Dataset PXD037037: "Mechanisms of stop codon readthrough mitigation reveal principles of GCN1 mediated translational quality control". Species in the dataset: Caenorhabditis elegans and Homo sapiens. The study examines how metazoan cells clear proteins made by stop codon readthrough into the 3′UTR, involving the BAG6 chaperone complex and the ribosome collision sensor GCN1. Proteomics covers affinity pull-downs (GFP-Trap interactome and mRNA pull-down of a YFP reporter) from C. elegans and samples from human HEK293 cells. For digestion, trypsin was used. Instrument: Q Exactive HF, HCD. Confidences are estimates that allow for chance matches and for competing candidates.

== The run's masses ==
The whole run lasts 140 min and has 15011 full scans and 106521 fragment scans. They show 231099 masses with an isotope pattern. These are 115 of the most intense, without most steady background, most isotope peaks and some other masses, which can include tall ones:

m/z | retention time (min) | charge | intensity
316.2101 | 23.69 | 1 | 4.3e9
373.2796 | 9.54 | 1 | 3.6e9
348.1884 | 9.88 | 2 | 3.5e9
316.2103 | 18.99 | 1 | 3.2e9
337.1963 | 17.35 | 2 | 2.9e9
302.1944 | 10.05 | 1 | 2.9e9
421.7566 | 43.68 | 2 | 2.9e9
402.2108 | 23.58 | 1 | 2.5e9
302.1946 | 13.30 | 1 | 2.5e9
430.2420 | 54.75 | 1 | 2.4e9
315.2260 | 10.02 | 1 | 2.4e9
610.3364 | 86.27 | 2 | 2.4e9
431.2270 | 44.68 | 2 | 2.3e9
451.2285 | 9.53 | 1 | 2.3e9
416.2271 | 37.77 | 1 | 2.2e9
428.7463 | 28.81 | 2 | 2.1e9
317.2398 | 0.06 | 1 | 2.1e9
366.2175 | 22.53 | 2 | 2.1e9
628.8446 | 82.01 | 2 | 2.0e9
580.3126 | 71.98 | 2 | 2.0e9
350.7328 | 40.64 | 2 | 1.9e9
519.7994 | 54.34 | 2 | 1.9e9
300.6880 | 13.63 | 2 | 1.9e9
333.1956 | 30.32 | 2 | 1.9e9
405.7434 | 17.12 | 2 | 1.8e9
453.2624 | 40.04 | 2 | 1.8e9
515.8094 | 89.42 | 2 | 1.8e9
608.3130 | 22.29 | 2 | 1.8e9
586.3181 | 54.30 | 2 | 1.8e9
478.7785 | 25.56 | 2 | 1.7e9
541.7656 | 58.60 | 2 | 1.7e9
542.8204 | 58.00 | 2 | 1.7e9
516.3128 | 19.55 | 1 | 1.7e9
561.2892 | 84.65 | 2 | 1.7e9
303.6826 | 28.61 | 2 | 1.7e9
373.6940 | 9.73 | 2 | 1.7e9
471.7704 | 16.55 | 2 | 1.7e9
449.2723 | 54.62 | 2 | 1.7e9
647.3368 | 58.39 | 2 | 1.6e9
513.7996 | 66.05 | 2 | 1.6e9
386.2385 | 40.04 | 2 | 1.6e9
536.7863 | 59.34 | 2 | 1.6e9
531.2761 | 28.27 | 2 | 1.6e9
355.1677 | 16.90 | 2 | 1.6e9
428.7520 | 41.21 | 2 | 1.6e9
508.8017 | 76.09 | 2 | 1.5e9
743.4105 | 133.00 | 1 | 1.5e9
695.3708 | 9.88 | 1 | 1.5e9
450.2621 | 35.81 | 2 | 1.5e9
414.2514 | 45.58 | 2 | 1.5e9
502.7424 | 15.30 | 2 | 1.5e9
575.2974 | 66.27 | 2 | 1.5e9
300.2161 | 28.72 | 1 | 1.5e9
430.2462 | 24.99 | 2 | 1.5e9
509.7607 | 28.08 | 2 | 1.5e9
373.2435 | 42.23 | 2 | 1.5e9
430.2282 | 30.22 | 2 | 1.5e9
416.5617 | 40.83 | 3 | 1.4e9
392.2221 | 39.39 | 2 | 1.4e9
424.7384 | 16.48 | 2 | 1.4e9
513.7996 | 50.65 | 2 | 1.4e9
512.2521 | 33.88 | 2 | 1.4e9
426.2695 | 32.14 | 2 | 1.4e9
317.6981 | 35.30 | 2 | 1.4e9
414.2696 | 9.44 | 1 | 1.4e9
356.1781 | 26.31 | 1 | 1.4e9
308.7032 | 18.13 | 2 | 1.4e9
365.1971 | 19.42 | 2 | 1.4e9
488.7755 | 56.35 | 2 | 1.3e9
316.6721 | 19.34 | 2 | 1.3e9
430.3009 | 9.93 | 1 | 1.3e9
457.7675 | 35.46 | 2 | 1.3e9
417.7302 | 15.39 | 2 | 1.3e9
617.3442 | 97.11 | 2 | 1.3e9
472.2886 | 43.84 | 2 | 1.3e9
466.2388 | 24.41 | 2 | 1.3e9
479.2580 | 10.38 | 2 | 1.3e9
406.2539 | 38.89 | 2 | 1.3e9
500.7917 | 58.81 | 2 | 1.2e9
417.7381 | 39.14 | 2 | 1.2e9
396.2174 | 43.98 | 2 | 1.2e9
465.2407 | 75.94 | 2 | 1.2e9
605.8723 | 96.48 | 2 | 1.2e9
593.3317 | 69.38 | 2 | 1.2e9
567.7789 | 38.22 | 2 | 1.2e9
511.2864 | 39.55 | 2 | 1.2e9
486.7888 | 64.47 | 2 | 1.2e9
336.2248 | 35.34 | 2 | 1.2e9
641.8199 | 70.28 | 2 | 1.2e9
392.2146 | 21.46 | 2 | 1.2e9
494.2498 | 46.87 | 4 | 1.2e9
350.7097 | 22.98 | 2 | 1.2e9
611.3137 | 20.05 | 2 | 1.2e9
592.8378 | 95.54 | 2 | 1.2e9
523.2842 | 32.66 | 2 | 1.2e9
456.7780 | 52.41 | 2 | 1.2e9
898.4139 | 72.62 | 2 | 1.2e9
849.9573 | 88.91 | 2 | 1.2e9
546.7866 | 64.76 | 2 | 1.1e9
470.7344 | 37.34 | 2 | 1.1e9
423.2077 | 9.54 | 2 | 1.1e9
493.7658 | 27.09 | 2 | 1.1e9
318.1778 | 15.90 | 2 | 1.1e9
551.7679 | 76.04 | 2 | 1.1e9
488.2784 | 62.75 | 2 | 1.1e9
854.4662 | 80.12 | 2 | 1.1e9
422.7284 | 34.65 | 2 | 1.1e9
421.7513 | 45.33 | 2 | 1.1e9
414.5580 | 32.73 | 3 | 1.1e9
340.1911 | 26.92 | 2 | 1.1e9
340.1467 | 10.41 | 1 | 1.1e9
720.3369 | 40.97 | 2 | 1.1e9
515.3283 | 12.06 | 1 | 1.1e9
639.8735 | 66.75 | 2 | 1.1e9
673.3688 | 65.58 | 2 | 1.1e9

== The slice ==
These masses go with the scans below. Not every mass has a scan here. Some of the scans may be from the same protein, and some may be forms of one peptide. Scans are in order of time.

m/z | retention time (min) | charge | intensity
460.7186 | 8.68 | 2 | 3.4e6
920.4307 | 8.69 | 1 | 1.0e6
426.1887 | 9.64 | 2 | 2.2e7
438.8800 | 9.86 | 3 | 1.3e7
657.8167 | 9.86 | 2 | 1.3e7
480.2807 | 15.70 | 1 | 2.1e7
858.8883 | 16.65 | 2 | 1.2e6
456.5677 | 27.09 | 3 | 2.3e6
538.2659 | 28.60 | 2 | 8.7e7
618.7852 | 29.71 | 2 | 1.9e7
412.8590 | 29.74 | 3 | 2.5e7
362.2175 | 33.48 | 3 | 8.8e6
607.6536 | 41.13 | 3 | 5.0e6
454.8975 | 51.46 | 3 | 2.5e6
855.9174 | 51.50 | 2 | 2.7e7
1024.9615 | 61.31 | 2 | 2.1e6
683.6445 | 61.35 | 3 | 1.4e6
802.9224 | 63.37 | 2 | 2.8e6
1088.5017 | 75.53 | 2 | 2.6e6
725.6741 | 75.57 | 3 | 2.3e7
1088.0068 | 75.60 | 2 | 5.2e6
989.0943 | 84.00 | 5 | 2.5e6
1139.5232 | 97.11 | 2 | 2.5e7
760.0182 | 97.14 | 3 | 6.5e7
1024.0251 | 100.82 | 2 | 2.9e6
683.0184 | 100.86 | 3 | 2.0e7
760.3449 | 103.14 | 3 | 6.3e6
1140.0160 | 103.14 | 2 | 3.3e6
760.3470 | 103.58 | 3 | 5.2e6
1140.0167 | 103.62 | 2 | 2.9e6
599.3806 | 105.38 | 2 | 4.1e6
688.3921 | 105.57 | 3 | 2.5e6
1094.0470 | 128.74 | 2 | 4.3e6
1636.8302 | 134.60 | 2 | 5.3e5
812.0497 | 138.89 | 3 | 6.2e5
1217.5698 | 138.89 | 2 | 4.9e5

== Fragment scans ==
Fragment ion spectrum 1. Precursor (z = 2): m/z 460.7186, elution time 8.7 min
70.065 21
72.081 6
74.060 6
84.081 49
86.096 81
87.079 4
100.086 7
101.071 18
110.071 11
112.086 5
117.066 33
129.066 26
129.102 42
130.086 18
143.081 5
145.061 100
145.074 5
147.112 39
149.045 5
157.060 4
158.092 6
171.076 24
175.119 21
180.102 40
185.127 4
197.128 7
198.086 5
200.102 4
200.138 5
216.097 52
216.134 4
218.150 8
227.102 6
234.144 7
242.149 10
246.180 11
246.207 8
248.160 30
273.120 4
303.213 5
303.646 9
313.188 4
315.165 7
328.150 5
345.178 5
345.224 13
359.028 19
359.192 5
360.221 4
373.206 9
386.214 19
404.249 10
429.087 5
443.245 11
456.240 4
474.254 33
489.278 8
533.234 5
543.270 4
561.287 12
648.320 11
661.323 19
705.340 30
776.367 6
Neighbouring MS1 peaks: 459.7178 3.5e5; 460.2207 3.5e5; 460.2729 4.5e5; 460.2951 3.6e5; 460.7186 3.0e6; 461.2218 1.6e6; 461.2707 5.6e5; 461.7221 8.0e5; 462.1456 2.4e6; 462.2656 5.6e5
Fragment assignments: 147.112 y(1) +K, 248.160 y(2) +T, 474.254 y(4) +PE, 561.287 y(5) +S, 648.320 y(6) +S, 705.340 y(7) +G, 145.061 b(2) +SG, 216.097 b(3) +A, 273.120 b(4) +G, 129.102 y(1)-H2O, 130.086 y(1)-NH3, 359.192 y(3)-H2O, 456.240 y(4)-H2O, 198.086 b(3)-H2O, 117.066 a(2), 101.071 internal GA-CO, 129.066 internal GA, 227.102 internal PE, 328.150 internal PET, 70.065 immonium P, 74.060 immonium T, 84.081 immonium K-NH3
Leading candidate: SGAGSSPETK, near certain

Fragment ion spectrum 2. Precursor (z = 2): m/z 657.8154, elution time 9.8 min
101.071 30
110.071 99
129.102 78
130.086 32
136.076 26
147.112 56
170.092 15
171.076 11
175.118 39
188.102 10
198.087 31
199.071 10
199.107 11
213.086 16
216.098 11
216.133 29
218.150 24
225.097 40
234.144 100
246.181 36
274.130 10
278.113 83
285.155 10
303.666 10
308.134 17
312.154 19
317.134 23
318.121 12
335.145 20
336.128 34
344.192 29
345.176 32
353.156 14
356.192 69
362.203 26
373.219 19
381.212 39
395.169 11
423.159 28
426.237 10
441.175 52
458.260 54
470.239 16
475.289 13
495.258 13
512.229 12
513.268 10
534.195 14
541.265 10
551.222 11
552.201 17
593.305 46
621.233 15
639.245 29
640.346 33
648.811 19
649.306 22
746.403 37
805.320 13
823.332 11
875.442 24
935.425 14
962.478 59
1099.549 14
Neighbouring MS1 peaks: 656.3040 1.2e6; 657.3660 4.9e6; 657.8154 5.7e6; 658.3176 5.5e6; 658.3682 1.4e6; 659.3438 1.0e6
Fragment assignments: 147.112 y(1) +K, 234.144 y(2) +S, 362.203 y(3) +Q, 475.289 y(4) +L, 746.403 y(7) +SPS, 875.442 y(8) +E, 962.478 y(9) +S, 216.098 b(2) +QS, 353.156 b(3) +H, 129.102 y(1)-H2O, 130.086 y(1)-NH3, 216.133 y(2)-H2O, 344.192 y(3)-H2O, 345.176 y(3)-NH3, 458.260 y(4)-NH3, 541.265 y(10)-H2O++, 198.087 b(2)-H2O, 199.071 b(2)-NH3, 335.145 b(3)-H2O, 336.128 b(3)-NH3, 423.159 b(4)-NH3, 551.222 b(5)-H2O, 552.201 b(5)-NH3, 935.425 b(9)-H2O, 101.071 a(1), 188.102 a(2), 648.811 precursor-H2O++, 649.306 precursor-NH3++, 225.097 internal SH, 426.237 internal PSLQ, 441.175 internal SHSE, 513.268 internal PSLQS, 110.071 immonium H
Leading candidate: QSHSESPSLQSK, near certain

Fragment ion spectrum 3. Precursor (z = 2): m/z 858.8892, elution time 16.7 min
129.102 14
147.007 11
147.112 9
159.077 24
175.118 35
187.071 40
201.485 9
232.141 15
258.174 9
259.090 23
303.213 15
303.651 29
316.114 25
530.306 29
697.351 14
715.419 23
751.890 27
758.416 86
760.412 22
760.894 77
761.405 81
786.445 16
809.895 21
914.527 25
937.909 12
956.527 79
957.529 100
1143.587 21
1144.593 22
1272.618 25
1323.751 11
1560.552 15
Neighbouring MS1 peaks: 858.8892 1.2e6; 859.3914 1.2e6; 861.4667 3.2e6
Fragment assignments: 147.112 y(1) +K, 303.213 y(2) +R, 715.419 y(6), 786.445 y(7) +A, 914.527 y(8) +Q, 1143.587 y(11) +GGD, 1272.618 y(12) +E, 187.071 b(2) +DA, 316.114 b(3) +E, 129.102 y(1)-H2O, 159.077 a(2), 1144.593 y(11) 13C
Leading candidate: DAEEEGGDQAGQNIRK, near certain

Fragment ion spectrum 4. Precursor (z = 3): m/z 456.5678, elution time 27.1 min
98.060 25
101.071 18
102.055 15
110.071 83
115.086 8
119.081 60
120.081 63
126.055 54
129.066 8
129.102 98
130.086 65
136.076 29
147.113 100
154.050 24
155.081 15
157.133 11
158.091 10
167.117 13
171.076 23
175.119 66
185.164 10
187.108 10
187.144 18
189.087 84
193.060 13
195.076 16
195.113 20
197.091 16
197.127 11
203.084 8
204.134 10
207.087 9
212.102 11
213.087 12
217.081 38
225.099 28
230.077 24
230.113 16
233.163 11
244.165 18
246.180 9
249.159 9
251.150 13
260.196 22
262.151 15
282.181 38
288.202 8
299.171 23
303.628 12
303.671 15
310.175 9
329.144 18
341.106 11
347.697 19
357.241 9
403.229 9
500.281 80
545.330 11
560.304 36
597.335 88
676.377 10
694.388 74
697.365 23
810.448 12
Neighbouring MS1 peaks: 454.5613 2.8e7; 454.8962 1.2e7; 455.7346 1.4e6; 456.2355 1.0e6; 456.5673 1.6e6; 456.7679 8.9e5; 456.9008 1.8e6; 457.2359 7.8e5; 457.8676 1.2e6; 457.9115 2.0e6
Fragment assignments: 147.113 y(1) +K, 246.180 y(2) +V, 560.304 y(5) +AEN, 697.365 y(6) +H, 810.448 y(7) +L, 230.113 b(2) +TQ, 129.102 y(1)-H2O, 130.086 y(1)-NH3, 212.102 b(2)-H2O, 213.087 b(2)-NH3, 329.144 internal NDV, 101.071 immonium Q, 102.055 immonium E, 110.071 immonium H
Leading candidate: TQNDVLHAENVK, near certain

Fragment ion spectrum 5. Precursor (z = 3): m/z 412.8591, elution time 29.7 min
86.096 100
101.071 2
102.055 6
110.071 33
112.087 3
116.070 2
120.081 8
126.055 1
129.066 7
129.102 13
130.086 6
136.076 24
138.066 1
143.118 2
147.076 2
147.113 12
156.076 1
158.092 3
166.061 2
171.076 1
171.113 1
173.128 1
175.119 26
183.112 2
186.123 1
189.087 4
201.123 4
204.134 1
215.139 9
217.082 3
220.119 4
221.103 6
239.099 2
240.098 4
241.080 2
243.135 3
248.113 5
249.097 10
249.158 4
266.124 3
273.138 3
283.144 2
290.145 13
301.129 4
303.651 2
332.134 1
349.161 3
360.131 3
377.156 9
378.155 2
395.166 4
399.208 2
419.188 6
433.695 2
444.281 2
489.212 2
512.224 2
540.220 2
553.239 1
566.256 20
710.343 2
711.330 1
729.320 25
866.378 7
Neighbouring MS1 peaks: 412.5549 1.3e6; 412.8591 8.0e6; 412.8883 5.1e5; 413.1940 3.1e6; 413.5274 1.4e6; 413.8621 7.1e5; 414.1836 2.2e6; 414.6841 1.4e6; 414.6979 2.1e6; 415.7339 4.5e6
Fragment assignments: 175.119 y(1) +R, 290.145 y(2) +D, 419.188 y(3) +E, 566.256 y(4) +F, 729.320 y(5) +Y, 866.378 y(6) +H, 433.695 y(6)++, 243.135 b(2) +IE, 158.092 y(1)-NH3, 489.212 y(7)-NH3++, 553.239 y(8)-H2O++, 215.139 a(2), 266.124 internal QH, 301.129 internal HY, 377.156 internal EQH-H2O, 395.166 internal EQH, 86.096 immonium L/I, 101.071 immonium Q, 102.055 immonium E, 110.071 immonium H, 112.087 immonium R-NH3, 120.081 immonium F, 136.076 immonium Y
Leading candidate: IEQHYFEDR, near certain

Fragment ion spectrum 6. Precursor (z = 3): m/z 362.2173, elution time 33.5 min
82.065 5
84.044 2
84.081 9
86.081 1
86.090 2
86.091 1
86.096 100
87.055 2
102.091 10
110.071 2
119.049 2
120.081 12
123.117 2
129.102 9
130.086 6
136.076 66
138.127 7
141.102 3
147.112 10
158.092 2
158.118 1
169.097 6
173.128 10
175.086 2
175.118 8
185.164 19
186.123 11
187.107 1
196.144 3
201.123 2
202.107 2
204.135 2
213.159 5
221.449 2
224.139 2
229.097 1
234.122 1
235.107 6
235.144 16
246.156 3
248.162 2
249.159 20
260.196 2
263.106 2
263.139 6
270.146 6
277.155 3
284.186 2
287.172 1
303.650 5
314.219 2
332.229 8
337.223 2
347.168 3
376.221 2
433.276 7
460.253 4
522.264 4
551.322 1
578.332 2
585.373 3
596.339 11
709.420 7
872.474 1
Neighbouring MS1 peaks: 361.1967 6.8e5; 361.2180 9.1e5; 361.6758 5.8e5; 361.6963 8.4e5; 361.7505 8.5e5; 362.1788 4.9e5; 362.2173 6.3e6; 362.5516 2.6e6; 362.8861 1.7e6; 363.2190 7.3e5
Fragment assignments: 147.112 y(1) +K, 332.229 y(2) +K[Carbamidomethyl], 433.276 y(3) +T, 596.339 y(4) +Y, 709.420 y(5) +L, 213.159 b(2) +IV, 376.221 b(3) +Y, 129.102 y(1)-H2O, 130.086 y(1)-NH3, 314.219 y(2)-H2O, 578.332 y(4)-H2O, 185.164 a(2), 235.144 internal VY-CO, 249.159 internal YL-CO, 263.139 internal VY, 277.155 internal YL, 287.172 internal TK[Carbamidomethyl], 84.081 immonium K-NH3, 86.096 immonium L/I, 136.076 immonium Y
Leading candidate: IVYLYTK[Carbamidomethyl]K, likely

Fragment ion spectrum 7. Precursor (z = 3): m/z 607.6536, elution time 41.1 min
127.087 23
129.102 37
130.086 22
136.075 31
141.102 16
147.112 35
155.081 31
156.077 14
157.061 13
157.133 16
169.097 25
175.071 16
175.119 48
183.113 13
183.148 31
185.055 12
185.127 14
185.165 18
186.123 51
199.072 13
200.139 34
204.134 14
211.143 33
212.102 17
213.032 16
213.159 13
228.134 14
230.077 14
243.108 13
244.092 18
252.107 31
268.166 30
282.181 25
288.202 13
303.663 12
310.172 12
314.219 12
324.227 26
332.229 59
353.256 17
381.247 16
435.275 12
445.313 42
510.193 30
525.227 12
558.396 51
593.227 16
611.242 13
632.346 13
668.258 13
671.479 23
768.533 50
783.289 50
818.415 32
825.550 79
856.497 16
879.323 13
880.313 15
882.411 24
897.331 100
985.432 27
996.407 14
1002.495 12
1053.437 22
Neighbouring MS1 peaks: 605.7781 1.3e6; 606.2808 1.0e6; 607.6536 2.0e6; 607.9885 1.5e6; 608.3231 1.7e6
Fragment assignments: 147.112 y(1) +K, 332.229 y(2) +K[Carbamidomethyl], 445.313 y(3) +I, 558.396 y(4) +I, 671.479 y(5) +L, 768.533 y(6) +P, 825.550 y(7) +G, 252.107 b(2) +HN, 510.193 b(4) +EE, 611.242 b(5) +T, 668.258 b(6) +G, 783.289 b(7) +D, 897.331 b(8) +N, 996.407 b(9) +V, 129.102 y(1)-H2O, 130.086 y(1)-NH3, 314.219 y(2)-H2O, 593.227 b(5)-H2O, 879.323 b(8)-H2O, 880.313 b(8)-NH3, 127.087 internal GP-CO, 155.081 internal GP, 183.148 internal PL-CO, 211.143 internal PL, 230.077 internal DN, 244.092 internal NE, 268.166 internal GPL, 324.227 internal PLI, 381.247 internal GPLI
Leading candidate: HNEETGDNVGPLIIK[Carbamidomethyl]K, likely

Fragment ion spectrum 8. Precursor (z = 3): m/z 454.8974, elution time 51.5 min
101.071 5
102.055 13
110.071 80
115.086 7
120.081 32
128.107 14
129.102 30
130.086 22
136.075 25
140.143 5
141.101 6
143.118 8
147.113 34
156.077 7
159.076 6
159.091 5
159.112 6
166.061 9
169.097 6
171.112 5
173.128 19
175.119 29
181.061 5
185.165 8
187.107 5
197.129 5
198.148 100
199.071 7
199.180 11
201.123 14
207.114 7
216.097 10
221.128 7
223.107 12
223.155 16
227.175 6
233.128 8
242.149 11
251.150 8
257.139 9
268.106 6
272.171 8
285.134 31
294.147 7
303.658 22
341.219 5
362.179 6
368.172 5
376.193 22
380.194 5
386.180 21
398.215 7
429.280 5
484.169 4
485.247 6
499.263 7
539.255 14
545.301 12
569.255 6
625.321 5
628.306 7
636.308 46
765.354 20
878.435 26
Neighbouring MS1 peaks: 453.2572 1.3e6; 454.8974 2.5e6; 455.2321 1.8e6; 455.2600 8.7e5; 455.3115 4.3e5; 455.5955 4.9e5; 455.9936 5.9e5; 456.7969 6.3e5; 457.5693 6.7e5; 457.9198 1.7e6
Fragment assignments: 175.119 y(1) +R, 376.193 y(3) +SN, 539.255 y(4) +Y, 636.308 y(5) +P, 765.354 y(6) +E, 878.435 y(7) +I, 201.123 b(2) +VT, 485.247 b(4) +FH, 173.128 a(2), 362.179 internal HIE-H2O, 368.172 internal TFH-H2O, 380.194 internal HIE, 386.180 internal TFH, 398.215 internal FHI, 499.263 internal TFHI, 102.055 immonium E, 110.071 immonium H, 120.081 immonium F, 136.075 immonium Y
Leading candidate: VTFHIEPYSNR, near certain

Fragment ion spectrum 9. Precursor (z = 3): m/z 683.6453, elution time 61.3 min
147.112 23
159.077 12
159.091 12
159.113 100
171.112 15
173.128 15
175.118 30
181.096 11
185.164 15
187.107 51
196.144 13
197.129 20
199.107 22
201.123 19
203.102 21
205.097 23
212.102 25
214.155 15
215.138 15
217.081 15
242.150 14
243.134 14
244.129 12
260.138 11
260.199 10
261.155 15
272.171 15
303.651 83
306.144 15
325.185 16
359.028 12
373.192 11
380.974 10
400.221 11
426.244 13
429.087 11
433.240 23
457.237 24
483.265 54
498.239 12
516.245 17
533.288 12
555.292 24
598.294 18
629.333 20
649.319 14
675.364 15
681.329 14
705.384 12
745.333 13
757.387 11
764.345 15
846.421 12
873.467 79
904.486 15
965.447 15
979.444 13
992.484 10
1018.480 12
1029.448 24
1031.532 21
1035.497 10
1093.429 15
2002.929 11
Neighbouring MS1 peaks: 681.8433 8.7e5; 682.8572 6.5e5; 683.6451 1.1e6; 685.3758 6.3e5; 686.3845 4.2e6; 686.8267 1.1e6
Fragment assignments: 175.118 y(1) +R, 272.171 y(2) +P, 426.244 y(4) +PG, 483.265 y(5) +G, 598.294 y(6) +D, 745.333 y(7) +M[Oxidation], 1093.429 y(11), 199.107 b(2) +TP, 516.245 b(5) +MSV, 629.333 b(6) +L, 757.387 b(7) +Q, 681.329 y(7)-CH4SO, 965.447 y(19)-H2O++, 181.096 b(2)-H2O, 498.239 b(5)-H2O, 171.112 a(2), 212.102 internal GPG
Leading candidate: TPMSVLQQAGGSM[Oxidation]M[Oxidation]DGPGPR, near certain
Another precursor seems to contribute: SVFGTPTLETANK, charge 2, m/z 682.86; its peaks: 147.112 y(1), 187.107 b(2), 261.155 y(2), 433.240 y(4), 675.364 y(6), 873.467 y(8), 1031.532 y(10)

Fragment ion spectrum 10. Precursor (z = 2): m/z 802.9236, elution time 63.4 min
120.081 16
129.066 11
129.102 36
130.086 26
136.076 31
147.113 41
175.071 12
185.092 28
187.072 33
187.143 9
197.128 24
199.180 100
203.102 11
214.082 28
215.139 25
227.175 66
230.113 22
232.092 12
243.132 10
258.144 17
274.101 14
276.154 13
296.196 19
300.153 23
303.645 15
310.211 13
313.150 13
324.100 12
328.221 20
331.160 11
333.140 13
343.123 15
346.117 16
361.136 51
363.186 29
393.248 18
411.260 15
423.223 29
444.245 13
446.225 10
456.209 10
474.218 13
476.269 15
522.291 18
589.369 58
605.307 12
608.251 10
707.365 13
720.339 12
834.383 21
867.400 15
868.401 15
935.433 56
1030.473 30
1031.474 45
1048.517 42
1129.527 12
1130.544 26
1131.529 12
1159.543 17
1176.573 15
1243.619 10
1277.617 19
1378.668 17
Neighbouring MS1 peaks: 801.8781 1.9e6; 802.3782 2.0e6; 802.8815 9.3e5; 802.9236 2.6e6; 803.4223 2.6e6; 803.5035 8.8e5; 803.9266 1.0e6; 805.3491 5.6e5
Fragment assignments: 147.113 y(1) +K, 276.154 y(2) +E, 363.186 y(3) +S, 476.269 y(4) +L, 605.307 y(5) +E, 720.339 y(6) +D, 834.383 y(7) +N, 935.433 y(8) +T, 1048.517 y(9) +L, 1176.573 y(10) +Q, 1277.617 y(11) +T, 1378.668 y(12) +T, 227.175 b(2) +IL, 328.221 b(3) +T, 129.102 y(1)-H2O, 130.086 y(1)-NH3, 258.144 y(2)-H2O, 1159.543 y(10)-NH3, 310.211 b(3)-H2O, 411.260 b(4)-H2O, 199.180 a(2), 185.092 internal TT-H2O, 187.143 internal LT-CO, 197.128 internal LT-H2O, 203.102 internal TT, 215.139 internal LT, 230.113 internal TQ, 243.132 internal EL, 313.150 internal TTQ-H2O, 331.160 internal TTQ, 444.245 internal LTTQ
Leading candidate: ILTTQLTNDELSEK, near certain

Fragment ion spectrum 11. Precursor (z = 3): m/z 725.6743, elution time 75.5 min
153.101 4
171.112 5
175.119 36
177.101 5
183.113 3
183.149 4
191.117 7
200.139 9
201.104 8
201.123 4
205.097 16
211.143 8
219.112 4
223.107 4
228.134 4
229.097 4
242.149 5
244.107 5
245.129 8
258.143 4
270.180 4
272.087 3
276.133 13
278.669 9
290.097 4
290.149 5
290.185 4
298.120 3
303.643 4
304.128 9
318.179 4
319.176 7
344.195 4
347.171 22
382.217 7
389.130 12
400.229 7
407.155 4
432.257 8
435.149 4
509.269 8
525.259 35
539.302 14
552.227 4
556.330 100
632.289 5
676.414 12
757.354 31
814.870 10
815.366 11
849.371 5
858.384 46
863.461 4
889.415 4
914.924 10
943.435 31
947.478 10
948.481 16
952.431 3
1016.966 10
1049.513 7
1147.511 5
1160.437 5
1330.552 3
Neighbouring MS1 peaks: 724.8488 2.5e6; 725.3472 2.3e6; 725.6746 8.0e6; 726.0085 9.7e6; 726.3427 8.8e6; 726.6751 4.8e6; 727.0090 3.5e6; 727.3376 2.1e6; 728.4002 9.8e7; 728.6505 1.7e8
Fragment assignments: 175.119 y(1) +R, 556.330 y(4) +PQR, 278.669 y(4)++, 1049.513 y(9), 525.259 y(9)++, 757.354 y(13)++, 814.870 y(14)++ +D, 858.384 y(15)++ +S, 914.924 y(16)++ +I, 943.435 y(17)++ +G, 1016.966 y(18)++ +F, 290.149 b(3) +AAF, 347.171 b(4) +G, 539.302 y(4)-NH3, 1147.511 y(10)-NH3, 849.371 y(15)-H2O++, 319.176 a(4), 171.112 internal GI, 177.101 internal FG-CO, 183.113 internal IS-H2O, 191.117 internal AF-CO, 201.123 internal IS, 205.097 internal FG, 219.112 internal AF, 258.143 internal GIS, 272.087 internal SDS-H2O, 276.133 internal AFG, 290.097 internal SDS, 318.179 internal FGI, 382.217 internal PQR, 815.366 y(14)++ 13C
Leading candidate: AAFGISDSYVDGSSFDPQRR, very likely

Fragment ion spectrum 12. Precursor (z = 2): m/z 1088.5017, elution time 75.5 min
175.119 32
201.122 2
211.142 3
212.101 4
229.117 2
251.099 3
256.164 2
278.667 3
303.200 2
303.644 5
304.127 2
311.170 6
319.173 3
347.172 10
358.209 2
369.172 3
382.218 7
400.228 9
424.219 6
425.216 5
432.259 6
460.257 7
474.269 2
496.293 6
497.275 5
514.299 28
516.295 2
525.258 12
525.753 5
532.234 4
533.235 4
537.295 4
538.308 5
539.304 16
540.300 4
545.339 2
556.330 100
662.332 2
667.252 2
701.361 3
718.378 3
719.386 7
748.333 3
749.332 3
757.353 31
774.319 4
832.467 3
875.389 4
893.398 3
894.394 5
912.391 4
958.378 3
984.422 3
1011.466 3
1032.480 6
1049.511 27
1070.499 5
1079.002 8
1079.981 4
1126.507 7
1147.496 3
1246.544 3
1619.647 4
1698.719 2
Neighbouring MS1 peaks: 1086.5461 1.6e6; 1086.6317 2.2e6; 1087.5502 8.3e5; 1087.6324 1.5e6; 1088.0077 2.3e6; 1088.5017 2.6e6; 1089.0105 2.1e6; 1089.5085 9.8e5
Fragment assignments: 175.119 y(1) +R, 556.330 y(4) +PQR, 1049.511 y(9), 757.353 y(13)++, 347.172 b(4), 460.257 b(5) +I, 749.332 b(8) +SDS, 1011.466 b(10) +YV, 1126.507 b(11) +D, 539.304 y(4)-NH3, 1032.480 y(9)-NH3, 1147.496 y(10)-NH3, 894.394 b(9)-H2O, 1698.719 b(17)-H2O, 319.173 a(4), 432.259 a(5), 1079.002 precursor-H2O++, 201.122 internal IS, 382.218 internal PQR
Leading candidate: AAFGISDSYVDGSSFDPQRR isolated at M+1, toss-up

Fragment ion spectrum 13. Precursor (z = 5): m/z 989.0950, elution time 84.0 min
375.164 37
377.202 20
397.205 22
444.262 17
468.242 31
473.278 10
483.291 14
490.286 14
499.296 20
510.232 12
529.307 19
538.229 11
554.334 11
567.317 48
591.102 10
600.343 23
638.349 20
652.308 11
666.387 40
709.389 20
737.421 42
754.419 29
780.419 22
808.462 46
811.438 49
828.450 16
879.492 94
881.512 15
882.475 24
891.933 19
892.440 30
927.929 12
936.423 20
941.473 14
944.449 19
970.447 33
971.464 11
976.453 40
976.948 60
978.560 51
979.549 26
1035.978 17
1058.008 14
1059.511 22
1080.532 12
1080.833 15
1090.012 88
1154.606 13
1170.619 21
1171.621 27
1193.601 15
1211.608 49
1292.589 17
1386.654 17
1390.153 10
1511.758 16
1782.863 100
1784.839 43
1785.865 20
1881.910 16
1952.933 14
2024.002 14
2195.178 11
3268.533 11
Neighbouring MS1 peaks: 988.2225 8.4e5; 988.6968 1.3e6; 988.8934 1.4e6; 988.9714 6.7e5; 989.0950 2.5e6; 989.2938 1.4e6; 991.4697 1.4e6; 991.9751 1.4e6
Fragment assignments: -
Leading candidate: unassigned

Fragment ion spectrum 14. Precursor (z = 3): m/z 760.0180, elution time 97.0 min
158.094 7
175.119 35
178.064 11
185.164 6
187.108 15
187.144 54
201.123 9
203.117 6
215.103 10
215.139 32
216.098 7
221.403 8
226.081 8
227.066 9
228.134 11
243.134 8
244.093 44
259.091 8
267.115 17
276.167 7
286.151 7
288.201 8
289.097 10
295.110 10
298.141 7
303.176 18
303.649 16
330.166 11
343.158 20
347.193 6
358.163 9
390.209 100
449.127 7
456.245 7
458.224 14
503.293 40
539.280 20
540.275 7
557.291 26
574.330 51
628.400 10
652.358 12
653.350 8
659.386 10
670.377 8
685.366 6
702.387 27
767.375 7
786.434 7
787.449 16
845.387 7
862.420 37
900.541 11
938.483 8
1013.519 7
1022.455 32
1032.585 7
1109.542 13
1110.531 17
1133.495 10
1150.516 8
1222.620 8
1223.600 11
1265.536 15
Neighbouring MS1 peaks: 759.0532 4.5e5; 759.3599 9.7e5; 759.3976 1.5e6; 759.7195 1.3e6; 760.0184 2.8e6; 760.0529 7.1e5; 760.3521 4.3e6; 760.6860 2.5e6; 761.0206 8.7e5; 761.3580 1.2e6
Fragment assignments: 175.119 y(1) +R, 303.176 y(2) +Q, 390.209 y(3) +S, 503.293 y(4) +L, 574.330 y(5) +A, 702.387 y(6) +Q, 862.420 y(7) +C[Carbamidomethyl], 1022.455 y(8) +C[Carbamidomethyl], 1150.516 y(9) +Q, 1265.536 y(10) +D, 215.139 b(2) +TL, 330.166 b(3) +D, 458.224 b(4) +Q, 557.291 b(5) +V, 670.377 b(6) +L, 1013.519 b(9) +EDV, 158.094 y(1)-NH3, 286.151 y(2)-NH3, 685.366 y(6)-NH3, 845.387 y(7)-NH3, 539.280 b(5)-H2O, 653.350 b(6)-NH3, 1110.531 b(10)-H2O, 187.144 a(2), 187.108 internal DV-CO, 201.123 internal LS, 215.103 internal DV, 216.098 internal SQ, 228.134 internal QV, 243.134 internal LE, 244.093 internal DQ, 289.097 internal QC[Carbamidomethyl], 343.158 internal DQV, 358.163 internal LED, 449.127 internal QC[Carbamidomethyl]C[Carbamidomethyl], 456.245 internal LDQV
Leading candidate: TLDQVLEDVDQC[Carbamidomethyl]C[Carbamidomethyl]QALSQR, near certain

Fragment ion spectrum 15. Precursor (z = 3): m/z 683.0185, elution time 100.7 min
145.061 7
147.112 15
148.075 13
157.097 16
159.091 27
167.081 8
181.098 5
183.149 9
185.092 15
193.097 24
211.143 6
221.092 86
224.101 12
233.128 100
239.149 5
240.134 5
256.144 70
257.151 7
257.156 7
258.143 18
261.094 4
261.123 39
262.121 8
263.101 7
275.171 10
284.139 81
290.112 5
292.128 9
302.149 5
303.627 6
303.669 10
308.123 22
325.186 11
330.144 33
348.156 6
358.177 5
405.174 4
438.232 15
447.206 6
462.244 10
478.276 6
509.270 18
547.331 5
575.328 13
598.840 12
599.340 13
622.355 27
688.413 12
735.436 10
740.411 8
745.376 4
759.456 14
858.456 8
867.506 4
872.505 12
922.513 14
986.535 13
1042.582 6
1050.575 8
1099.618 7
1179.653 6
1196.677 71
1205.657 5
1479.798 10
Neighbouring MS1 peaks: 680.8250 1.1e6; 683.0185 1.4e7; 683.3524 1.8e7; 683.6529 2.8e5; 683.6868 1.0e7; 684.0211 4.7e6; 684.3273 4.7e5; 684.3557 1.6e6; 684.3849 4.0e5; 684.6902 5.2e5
Fragment assignments: 147.112 y(1) +K, 275.171 y(2) +Q, 438.232 y(3) +Y, 509.270 y(4) +A, 622.355 y(5) +L, 735.436 y(6) +I, 872.505 y(7) +H, 986.535 y(8) +N, 1099.618 y(9) +L, 1196.677 y(10) +P, 598.840 y(10)++, 1479.798 y(12) +PW, 740.411 y(12)++, 221.092 b(2) +YG, 308.123 b(3) +S, 405.174 b(4) +P, 258.143 y(2)-NH3, 1179.653 y(10)-NH3, 290.112 b(3)-H2O, 193.097 a(2), 325.186 internal PLN, 330.144 internal SPY-H2O, 348.156 internal SPY, 358.177 internal PYP, 462.244 internal PLNH, 478.276 internal LNHI, 575.328 internal PLNHI, 688.413 internal PLNHIL, 745.376 internal PWPLNH, 159.091 immonium W, 599.340 y(10)++ 13C
Leading candidate: YGSPYPWPLNHILAYQK, near certain

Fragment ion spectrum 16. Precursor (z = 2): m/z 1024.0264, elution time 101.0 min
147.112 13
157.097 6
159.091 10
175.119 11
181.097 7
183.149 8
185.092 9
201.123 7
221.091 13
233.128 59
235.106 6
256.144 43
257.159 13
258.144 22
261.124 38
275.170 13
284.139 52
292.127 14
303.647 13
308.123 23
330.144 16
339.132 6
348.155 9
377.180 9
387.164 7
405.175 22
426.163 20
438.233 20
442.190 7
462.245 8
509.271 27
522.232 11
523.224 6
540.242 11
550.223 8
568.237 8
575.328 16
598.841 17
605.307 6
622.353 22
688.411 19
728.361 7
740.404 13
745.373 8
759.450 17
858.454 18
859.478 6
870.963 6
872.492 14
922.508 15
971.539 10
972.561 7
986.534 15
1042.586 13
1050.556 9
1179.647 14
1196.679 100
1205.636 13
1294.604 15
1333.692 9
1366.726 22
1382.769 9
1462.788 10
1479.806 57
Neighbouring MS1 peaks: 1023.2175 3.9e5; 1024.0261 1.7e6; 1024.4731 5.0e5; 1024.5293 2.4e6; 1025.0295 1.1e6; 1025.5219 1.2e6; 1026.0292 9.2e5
Same neutral mass as scan 15, at another charge and at about the same time. Shared peaks include scan 15's y(4), y(5), y(7), y(8), y(10), y(10)++, y(12) and y(12)++.
Fragment assignments: 147.112 y(1) +K, 275.170 y(2) +Q, 438.233 y(3) +Y, 509.271 y(4) +A, 622.353 y(5) +L, 872.492 y(7) +HI, 986.534 y(8) +N, 1196.679 y(10) +PL, 598.841 y(10)++, 1479.806 y(12) +PW, 740.404 y(12)++, 221.091 b(2) +YG, 308.123 b(3) +S, 405.175 b(4) +P, 568.237 b(5) +Y, 257.159 y(2)-H2O, 258.144 y(2)-NH3, 1179.647 y(10)-NH3, 1462.788 y(12)-NH3, 387.164 b(4)-H2O, 550.223 b(5)-H2O, 1294.604 b(11)-H2O, 377.180 a(4), 540.242 a(5), 157.097 internal SP-CO, 185.092 internal SP, 233.128 internal PY-CO, 235.106 internal AY, 256.144 internal PW-CO, 261.124 internal PY, 284.139 internal PW, 292.127 internal YQ, 330.144 internal SPY-H2O, 348.155 internal SPY, 462.245 internal PLNH, 575.328 internal PLNHI, 688.411 internal PLNHIL, 745.373 internal PWPLNH, 159.091 immonium W
Leading candidate: YGSPYPWPLNHILAYQK, near certain

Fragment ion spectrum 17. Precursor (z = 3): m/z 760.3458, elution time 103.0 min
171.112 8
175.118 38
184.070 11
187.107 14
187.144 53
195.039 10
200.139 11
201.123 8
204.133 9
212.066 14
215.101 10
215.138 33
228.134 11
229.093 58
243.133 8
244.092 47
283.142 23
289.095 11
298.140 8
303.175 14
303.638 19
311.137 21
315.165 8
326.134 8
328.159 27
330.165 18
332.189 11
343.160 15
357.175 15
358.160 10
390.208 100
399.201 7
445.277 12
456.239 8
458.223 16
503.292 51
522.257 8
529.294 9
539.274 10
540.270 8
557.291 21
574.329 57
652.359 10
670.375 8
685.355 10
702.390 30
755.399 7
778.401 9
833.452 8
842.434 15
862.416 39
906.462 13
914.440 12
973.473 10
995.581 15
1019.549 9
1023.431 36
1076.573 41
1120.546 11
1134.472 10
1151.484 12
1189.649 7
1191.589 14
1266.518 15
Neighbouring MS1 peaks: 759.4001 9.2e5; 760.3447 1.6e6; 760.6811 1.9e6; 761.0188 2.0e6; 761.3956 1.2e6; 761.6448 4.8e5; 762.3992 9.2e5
Compared with scan 14, the neutral mass is about 0.98 Da heavier. The peaks in common include that scan's b(6), y(1), y(2), y(3), y(4), y(5), y(6) and y(7). Moved by the same mass: scan 14's y(9) to 1151.484, y(10) to 1266.518.
Fragment assignments: 175.118 y(1) +R, 303.175 y(2) +Q, 390.208 y(3) +S, 503.292 y(4) +L, 574.329 y(5) +A, 702.390 y(6) +Q, 862.416 y(7) +C[Carbamidomethyl], 1151.484 y(9) +Q[Deamidated]C[Carbamidomethyl], 1266.518 y(10) +D, 215.138 b(2) +TL, 330.165 b(3) +D, 458.223 b(4) +Q, 557.291 b(5) +V, 670.375 b(6) +L, 914.440 b(8) +ED, 685.355 y(6)-NH3, 1134.472 y(9)-NH3, 540.270 b(5)-NH3, 652.359 b(6)-H2O, 187.144 a(2), 529.294 a(5), 187.107 internal DV-CO, 200.139 internal QV-CO, 201.123 internal LS, 215.101 internal DV, 228.134 internal QV, 243.133 internal LE, 244.092 internal DQ, 289.095 internal C[Carbamidomethyl]Q, 343.160 internal DQV, 357.175 internal LDQ, 358.160 internal LED
Leading candidate: TLDQVLEDVDQ[Deamidated]C[Carbamidomethyl]C[Carbamidomethyl]QALSQR, very likely

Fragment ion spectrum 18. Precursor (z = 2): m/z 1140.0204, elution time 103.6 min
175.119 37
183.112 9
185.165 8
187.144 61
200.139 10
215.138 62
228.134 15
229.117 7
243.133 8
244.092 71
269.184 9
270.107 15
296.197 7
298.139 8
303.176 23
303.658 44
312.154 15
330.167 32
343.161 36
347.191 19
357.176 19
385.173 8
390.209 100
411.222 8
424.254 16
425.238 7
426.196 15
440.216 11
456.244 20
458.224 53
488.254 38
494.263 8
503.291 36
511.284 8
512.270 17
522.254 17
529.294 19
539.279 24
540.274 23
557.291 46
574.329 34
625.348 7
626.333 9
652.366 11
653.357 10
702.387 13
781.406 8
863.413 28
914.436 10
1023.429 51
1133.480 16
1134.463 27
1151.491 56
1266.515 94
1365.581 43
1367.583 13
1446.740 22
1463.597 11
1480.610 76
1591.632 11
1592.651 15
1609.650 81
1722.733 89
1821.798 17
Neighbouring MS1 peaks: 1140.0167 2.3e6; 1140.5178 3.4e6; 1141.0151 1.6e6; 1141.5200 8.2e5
The same neutral mass as scan 17, at another charge. A modification may sit on another residue here, which would move the fragments between the two sites. Recurring here: scan 17's b(8), y(1), y(2), y(3), y(4), y(5), y(9) and y(10).
Fragment assignments: 175.119 y(1) +R, 303.176 y(2) +Q, 390.209 y(3) +S, 503.291 y(4) +L, 574.329 y(5) +A, 1023.429 y(8) +C[Carbamidomethyl]C[Carbamidomethyl]Q[Deamidated], 1151.491 y(9) +Q, 1266.515 y(10) +D, 1365.581 y(11) +V, 1480.610 y(12) +D, 1609.650 y(13) +E, 1722.733 y(14) +L, 1821.798 y(15) +V, 215.138 b(2) +TL, 330.167 b(3) +D, 458.224 b(4) +Q, 557.291 b(5) +V, 914.436 b(8) +LED, 1133.480 y(9)-H2O, 1134.463 y(9)-NH3, 1463.597 y(12)-NH3, 1591.632 y(13)-H2O, 312.154 b(3)-H2O, 440.216 b(4)-H2O, 539.279 b(5)-H2O, 652.366 b(6)-H2O, 781.406 b(7)-H2O, 187.144 a(2), 529.294 a(5), 200.139 internal QV-CO, 228.134 internal QV, 229.117 internal LD, 243.133 internal LE, 244.092 internal DQ, 343.161 internal DQV, 357.176 internal LDQ, 456.244 internal LDQV
Leading candidate: TLDQVLEDVDQC[Carbamidomethyl]C[Carbamidomethyl]Q[Deamidated]ALSQR, near certain

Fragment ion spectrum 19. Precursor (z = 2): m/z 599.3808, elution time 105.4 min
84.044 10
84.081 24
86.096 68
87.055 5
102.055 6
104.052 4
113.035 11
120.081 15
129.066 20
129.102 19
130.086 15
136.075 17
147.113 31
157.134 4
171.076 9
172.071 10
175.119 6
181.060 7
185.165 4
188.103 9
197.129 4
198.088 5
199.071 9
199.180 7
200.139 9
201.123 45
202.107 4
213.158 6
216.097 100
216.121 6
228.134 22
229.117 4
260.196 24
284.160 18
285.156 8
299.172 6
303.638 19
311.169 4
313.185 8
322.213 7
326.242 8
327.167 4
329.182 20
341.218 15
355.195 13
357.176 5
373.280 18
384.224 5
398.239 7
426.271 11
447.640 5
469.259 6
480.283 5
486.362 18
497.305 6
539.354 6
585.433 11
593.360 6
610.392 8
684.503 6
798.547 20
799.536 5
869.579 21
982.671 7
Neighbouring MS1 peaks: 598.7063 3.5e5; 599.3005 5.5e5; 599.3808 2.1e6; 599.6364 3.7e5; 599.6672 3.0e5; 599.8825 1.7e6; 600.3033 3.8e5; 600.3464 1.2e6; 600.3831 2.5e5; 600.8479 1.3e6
Fragment assignments: 147.113 y(1) +K, 260.196 y(2) +L, 373.280 y(3) +L, 486.362 y(4) +L, 585.433 y(5) +V, 684.503 y(6) +V, 798.547 y(7) +N, 869.579 y(8) +A, 982.671 y(9) +L, 216.097 b(2) +TN, 329.182 b(3) +L, 129.102 y(1)-H2O, 130.086 y(1)-NH3, 198.088 b(2)-H2O, 199.071 b(2)-NH3, 311.169 b(3)-H2O, 188.103 a(2), 185.165 internal VL-CO, 200.139 internal NL-CO, 213.158 internal VL, 228.134 internal NL, 285.156 internal ANV, 299.172 internal NLA, 313.185 internal NVV, 326.242 internal VLL, 384.224 internal ANVV, 398.239 internal LANV, 426.271 internal NVVL, 84.081 immonium K-NH3, 86.096 immonium L/I, 87.055 immonium N
Leading candidate: TNLANVVLLLK, near certain

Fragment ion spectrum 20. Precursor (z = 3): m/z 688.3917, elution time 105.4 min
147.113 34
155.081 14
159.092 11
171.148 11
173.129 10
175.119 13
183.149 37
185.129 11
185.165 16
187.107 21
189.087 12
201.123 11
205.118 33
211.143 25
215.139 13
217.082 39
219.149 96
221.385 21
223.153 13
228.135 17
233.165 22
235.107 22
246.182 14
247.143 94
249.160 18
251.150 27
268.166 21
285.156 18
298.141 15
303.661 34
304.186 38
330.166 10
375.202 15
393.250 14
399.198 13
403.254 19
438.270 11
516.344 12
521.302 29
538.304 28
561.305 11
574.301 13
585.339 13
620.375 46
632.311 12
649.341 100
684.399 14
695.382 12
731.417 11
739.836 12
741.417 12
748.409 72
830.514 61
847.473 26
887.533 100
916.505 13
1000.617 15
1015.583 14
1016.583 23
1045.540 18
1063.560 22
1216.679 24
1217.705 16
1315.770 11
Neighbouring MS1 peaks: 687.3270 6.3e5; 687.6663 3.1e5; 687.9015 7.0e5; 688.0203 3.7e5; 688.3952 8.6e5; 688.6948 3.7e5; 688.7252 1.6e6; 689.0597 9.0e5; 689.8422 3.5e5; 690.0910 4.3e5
Fragment assignments: 147.113 y(1) +K, 246.182 y(2) +V, 393.250 y(3) +F, 620.375 y(5) +VQ, 830.514 y(7) +PI, 887.533 y(8) +G, 1000.617 y(9) +L, 1315.770 y(12) +VSE, 251.150 b(2) +IH, 649.341 b(6), 748.409 b(7) +V, 847.473 b(8) +V, 1063.560 b(10) +SE, 632.311 b(6)-NH3, 916.505 b(9)-H2O, 1045.540 b(10)-H2O, 223.153 a(2), 155.081 internal GP, 183.149 internal PI-CO, 187.107 internal VS, 189.087 internal SE-CO, 211.143 internal PI, 217.082 internal SE, 219.149 internal FV-CO, 228.135 internal QV, 247.143 internal FV, 268.166 internal LGP, 330.166 internal SEL, 375.202 internal VQF, 399.198 internal VGNQ, 438.270 internal PIVQ, 585.339 internal PIVQF
Leading candidate: IHVGNQVVSELGPIVQFVK, near certain

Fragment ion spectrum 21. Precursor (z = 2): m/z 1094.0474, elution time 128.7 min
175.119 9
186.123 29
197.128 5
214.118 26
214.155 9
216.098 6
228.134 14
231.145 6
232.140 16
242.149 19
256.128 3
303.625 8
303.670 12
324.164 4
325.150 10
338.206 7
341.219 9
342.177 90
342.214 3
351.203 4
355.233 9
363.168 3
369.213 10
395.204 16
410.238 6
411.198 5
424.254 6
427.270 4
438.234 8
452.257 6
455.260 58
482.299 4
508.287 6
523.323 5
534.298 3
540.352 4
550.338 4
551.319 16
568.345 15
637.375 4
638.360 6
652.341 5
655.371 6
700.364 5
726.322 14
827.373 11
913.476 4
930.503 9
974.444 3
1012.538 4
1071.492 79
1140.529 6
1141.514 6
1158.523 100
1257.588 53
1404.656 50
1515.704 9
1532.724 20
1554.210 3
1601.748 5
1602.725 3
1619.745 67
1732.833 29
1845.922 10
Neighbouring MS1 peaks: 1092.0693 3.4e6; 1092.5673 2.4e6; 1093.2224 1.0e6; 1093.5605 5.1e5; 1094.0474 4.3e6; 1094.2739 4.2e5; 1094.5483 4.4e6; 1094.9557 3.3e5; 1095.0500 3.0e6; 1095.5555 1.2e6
Fragment assignments: -
Leading candidate: unknown

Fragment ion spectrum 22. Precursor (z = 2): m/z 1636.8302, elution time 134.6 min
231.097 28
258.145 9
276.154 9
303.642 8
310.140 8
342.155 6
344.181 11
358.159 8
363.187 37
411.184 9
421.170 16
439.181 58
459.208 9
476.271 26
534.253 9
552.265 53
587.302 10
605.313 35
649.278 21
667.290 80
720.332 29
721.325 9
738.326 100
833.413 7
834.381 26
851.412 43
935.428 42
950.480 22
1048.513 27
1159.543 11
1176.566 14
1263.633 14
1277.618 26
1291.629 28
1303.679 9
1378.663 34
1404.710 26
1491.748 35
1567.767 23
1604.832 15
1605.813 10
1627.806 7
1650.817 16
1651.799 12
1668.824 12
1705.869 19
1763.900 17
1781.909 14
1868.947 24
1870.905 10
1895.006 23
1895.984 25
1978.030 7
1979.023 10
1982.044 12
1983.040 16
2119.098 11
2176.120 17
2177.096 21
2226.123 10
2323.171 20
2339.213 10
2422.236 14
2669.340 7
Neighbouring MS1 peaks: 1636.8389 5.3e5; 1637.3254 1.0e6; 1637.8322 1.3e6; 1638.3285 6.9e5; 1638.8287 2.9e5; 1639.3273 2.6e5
Against scan 10, this peptide measures about 1667.81 Da heavier. The peaks in common include scan 10's y(5), y(6), y(7), y(8), y(9), y(10), y(11) and y(12). Shifted by that mass: that scan's b(2) to 1895.006 (b(17) here).
Fragment assignments: 276.154 y(2) +EK, 363.187 y(3) +S, 476.271 y(4) +L, 605.313 y(5) +E, 720.332 y(6) +D, 834.381 y(7) +N, 935.428 y(8) +T, 1048.513 y(9) +L, 1176.566 y(10) +Q, 1277.618 y(11) +T, 1378.663 y(12) +T, 1491.748 y(13) +L, 1604.832 y(14) +I, 1705.869 y(15) +T, 1868.947 y(16) +Y, 1982.044 y(17) +L, 2119.098 y(18) +H, 2176.120 y(19) +G, 2323.171 y(20) +F, 2422.236 y(21) +V, 1303.679 y(23)++ +AL, 310.140 b(3) +[Gln->pyro-Glu]-QPT, 439.181 b(4) +E, 552.265 b(5) +L, 667.290 b(6) +D, 738.326 b(7) +A, 851.412 b(8) +L, 950.480 b(9) +V, 1291.629 b(12) +FGH, 1404.710 b(13) +L, 1567.767 b(14) +Y, 1668.824 b(15) +T, 1781.909 b(16) +I, 1895.006 b(17) +L, 258.145 y(2)-H2O, 587.302 y(5)-H2O, 1159.543 y(10)-NH3, 421.170 b(4)-H2O, 534.253 b(5)-H2O, 649.278 b(6)-H2O, 833.413 b(8)-H2O, 1650.817 b(15)-H2O, 1651.799 b(15)-NH3, 1763.900 b(16)-H2O, 1978.030 b(18)-H2O, 1979.023 b(18)-NH3, 411.184 a(4), 1263.633 a(12), 1627.806 precursor-H2O++, 231.097 internal TE, 342.155 internal FGH, 344.181 internal TEL, 358.159 internal ELD, 459.208 internal TELD, 1983.040 y(17) 13C
Leading candidate: [Gln->pyro-Glu]-QPTELDALVFGHLYTILTTQLTNDELSEK, near certain

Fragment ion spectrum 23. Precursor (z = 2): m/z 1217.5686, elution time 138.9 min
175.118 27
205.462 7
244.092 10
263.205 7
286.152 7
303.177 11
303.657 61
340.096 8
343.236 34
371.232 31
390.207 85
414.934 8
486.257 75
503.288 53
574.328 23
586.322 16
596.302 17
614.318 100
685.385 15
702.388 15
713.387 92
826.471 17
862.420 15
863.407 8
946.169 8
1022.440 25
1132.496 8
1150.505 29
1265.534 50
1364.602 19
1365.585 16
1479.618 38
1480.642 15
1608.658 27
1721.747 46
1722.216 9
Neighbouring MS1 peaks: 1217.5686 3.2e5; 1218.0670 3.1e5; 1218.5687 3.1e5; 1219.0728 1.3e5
Compared with scan 14, this peptide measures about 156.09 Da heavier. Shared peaks include that scan's y(3), y(4), y(5), y(6), y(7), y(8), y(9) and y(10). Shifted by that mass: scan 14's b(2) to 371.232 (b(3) here), b(3) to 486.257 (b(4) here), b(4) to 614.318 (b(5) here), b(5) to 713.387 (b(6) here), b(6) to 826.471 (b(7) here).
Fragment assignments: 175.118 y(1) +R, 303.177 y(2) +Q, 390.207 y(3) +S, 503.288 y(4) +L, 574.328 y(5) +A, 702.388 y(6) +Q, 862.420 y(7) +C[Carbamidomethyl], 1022.440 y(8) +C[Carbamidomethyl], 1150.505 y(9) +Q, 1265.534 y(10) +D, 1364.602 y(11) +V, 1479.618 y(12) +D, 1608.658 y(13) +E, 1721.747 y(14) +L, 371.232 b(3) +[Formyl]-KTL, 486.257 b(4) +D, 614.318 b(5) +Q, 713.387 b(6) +V, 826.471 b(7) +L, 286.152 y(2)-NH3, 1132.496 y(9)-H2O, 596.302 b(5)-H2O, 343.236 a(3), 586.322 a(5), 685.385 a(6), 244.092 internal DQ
Leading candidate: [Formyl]-KTLDQVLEDVDQC[Carbamidomethyl]C[Carbamidomethyl]QALSQR, very likely

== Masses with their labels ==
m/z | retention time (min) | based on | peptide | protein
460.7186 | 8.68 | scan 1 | SGAGSSPETK | SRRM2
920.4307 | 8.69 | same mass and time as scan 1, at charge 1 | SGAGSSPETK | SRRM2
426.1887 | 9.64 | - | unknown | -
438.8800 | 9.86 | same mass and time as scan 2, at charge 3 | QSHSESPSLQSK | SRRM2
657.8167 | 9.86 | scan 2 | QSHSESPSLQSK | SRRM2
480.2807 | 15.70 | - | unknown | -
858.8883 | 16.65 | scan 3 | DAEEEGGDQAGQNIRK | DHX38
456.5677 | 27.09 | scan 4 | TQNDVLHAENVK | RDX
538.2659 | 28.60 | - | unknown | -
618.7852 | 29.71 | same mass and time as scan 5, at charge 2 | IEQHYFEDR | MTX2
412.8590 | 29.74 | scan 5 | IEQHYFEDR | MTX2
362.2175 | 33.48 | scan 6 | IVYLYTK[Carbamidomethyl]K (uncertain) | RPL34, if the peptide is right
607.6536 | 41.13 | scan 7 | HNEETGDNVGPLIIK[Carbamidomethyl]K (uncertain) | CISD1, if the peptide is right
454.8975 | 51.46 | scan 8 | VTFHIEPYSNR | MANEA
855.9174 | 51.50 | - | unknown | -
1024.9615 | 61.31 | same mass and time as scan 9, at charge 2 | TPMSVLQQAGGSM[Oxidation]M[Oxidation]DGPGPR | SRRM2
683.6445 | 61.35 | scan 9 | TPMSVLQQAGGSM[Oxidation]M[Oxidation]DGPGPR | SRRM2
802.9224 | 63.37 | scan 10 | ILTTQLTNDELSEK | MTX2
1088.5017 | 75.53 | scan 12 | AAFGISDSYVDGSSFDPQRR isolated at M+1 (uncertain) | SRRM2, if the peptide is right
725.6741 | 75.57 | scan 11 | AAFGISDSYVDGSSFDPQRR | SRRM2
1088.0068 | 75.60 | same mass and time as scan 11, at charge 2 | AAFGISDSYVDGSSFDPQRR | SRRM2
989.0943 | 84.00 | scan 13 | unknown | -
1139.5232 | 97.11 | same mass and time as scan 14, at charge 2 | TLDQVLEDVDQC[Carbamidomethyl]C[Carbamidomethyl]QALSQR | MTX2
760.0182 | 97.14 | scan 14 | TLDQVLEDVDQC[Carbamidomethyl]C[Carbamidomethyl]QALSQR | MTX2
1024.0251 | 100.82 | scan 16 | YGSPYPWPLNHILAYQK | MTX2
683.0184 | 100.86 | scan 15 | YGSPYPWPLNHILAYQK | MTX2
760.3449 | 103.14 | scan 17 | TLDQVLEDVDQ[Deamidated]C[Carbamidomethyl]C[Carbamidomethyl]QALSQR | MTX2
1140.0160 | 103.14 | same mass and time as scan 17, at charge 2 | TLDQVLEDVDQ[Deamidated]C[Carbamidomethyl]C[Carbamidomethyl]QALSQR | MTX2
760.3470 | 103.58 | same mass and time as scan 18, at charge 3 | TLDQVLEDVDQC[Carbamidomethyl]C[Carbamidomethyl]Q[Deamidated]ALSQR | MTX2
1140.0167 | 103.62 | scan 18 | TLDQVLEDVDQC[Carbamidomethyl]C[Carbamidomethyl]Q[Deamidated]ALSQR | MTX2
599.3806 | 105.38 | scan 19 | TNLANVVLLLK | DHX38 (or a close relative)
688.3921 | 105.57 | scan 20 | IHVGNQVVSELGPIVQFVK | MTX2
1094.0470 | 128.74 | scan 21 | unknown | -
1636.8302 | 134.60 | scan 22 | [Gln->pyro-Glu]-QPTELDALVFGHLYTILTTQLTNDELSEK | MTX2
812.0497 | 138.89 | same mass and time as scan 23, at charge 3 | [Formyl]-KTLDQVLEDVDQC[Carbamidomethyl]C[Carbamidomethyl]QALSQR | MTX2
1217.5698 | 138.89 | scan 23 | [Formyl]-KTLDQVLEDVDQC[Carbamidomethyl]C[Carbamidomethyl]QALSQR | MTX2

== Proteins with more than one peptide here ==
- Scans 1, 2, 9 and 11: 4 peptides of Serine/arginine repetitive matrix protein 2 (SRRM2, Q9UQ35, Homo sapiens). These scans cover residues 137-156, 1078-1089, 1214-1223 and 2144-2163 of its 2752 residues. Scan 12 may belong here too.
- Scans 3 and 19: 2 peptides of Pre-mRNA-splicing factor ATP-dependent RNA helicase PRP16 (DHX38, Q92620, Homo sapiens). These scans cover residues 91-106 and 889-899 of its 1227 residues. 1 of the peptides could also come from a close relative.
- Scans 5, 10, 14, 15, 16, 17, 18, 20, 22 and 23: 7 peptides of Metaxin-2 (MTX2, O75431, Homo sapiens). These scans cover residues 75-93, 145-161, 177-196, 207-235 and 249-257 of its 263 residues.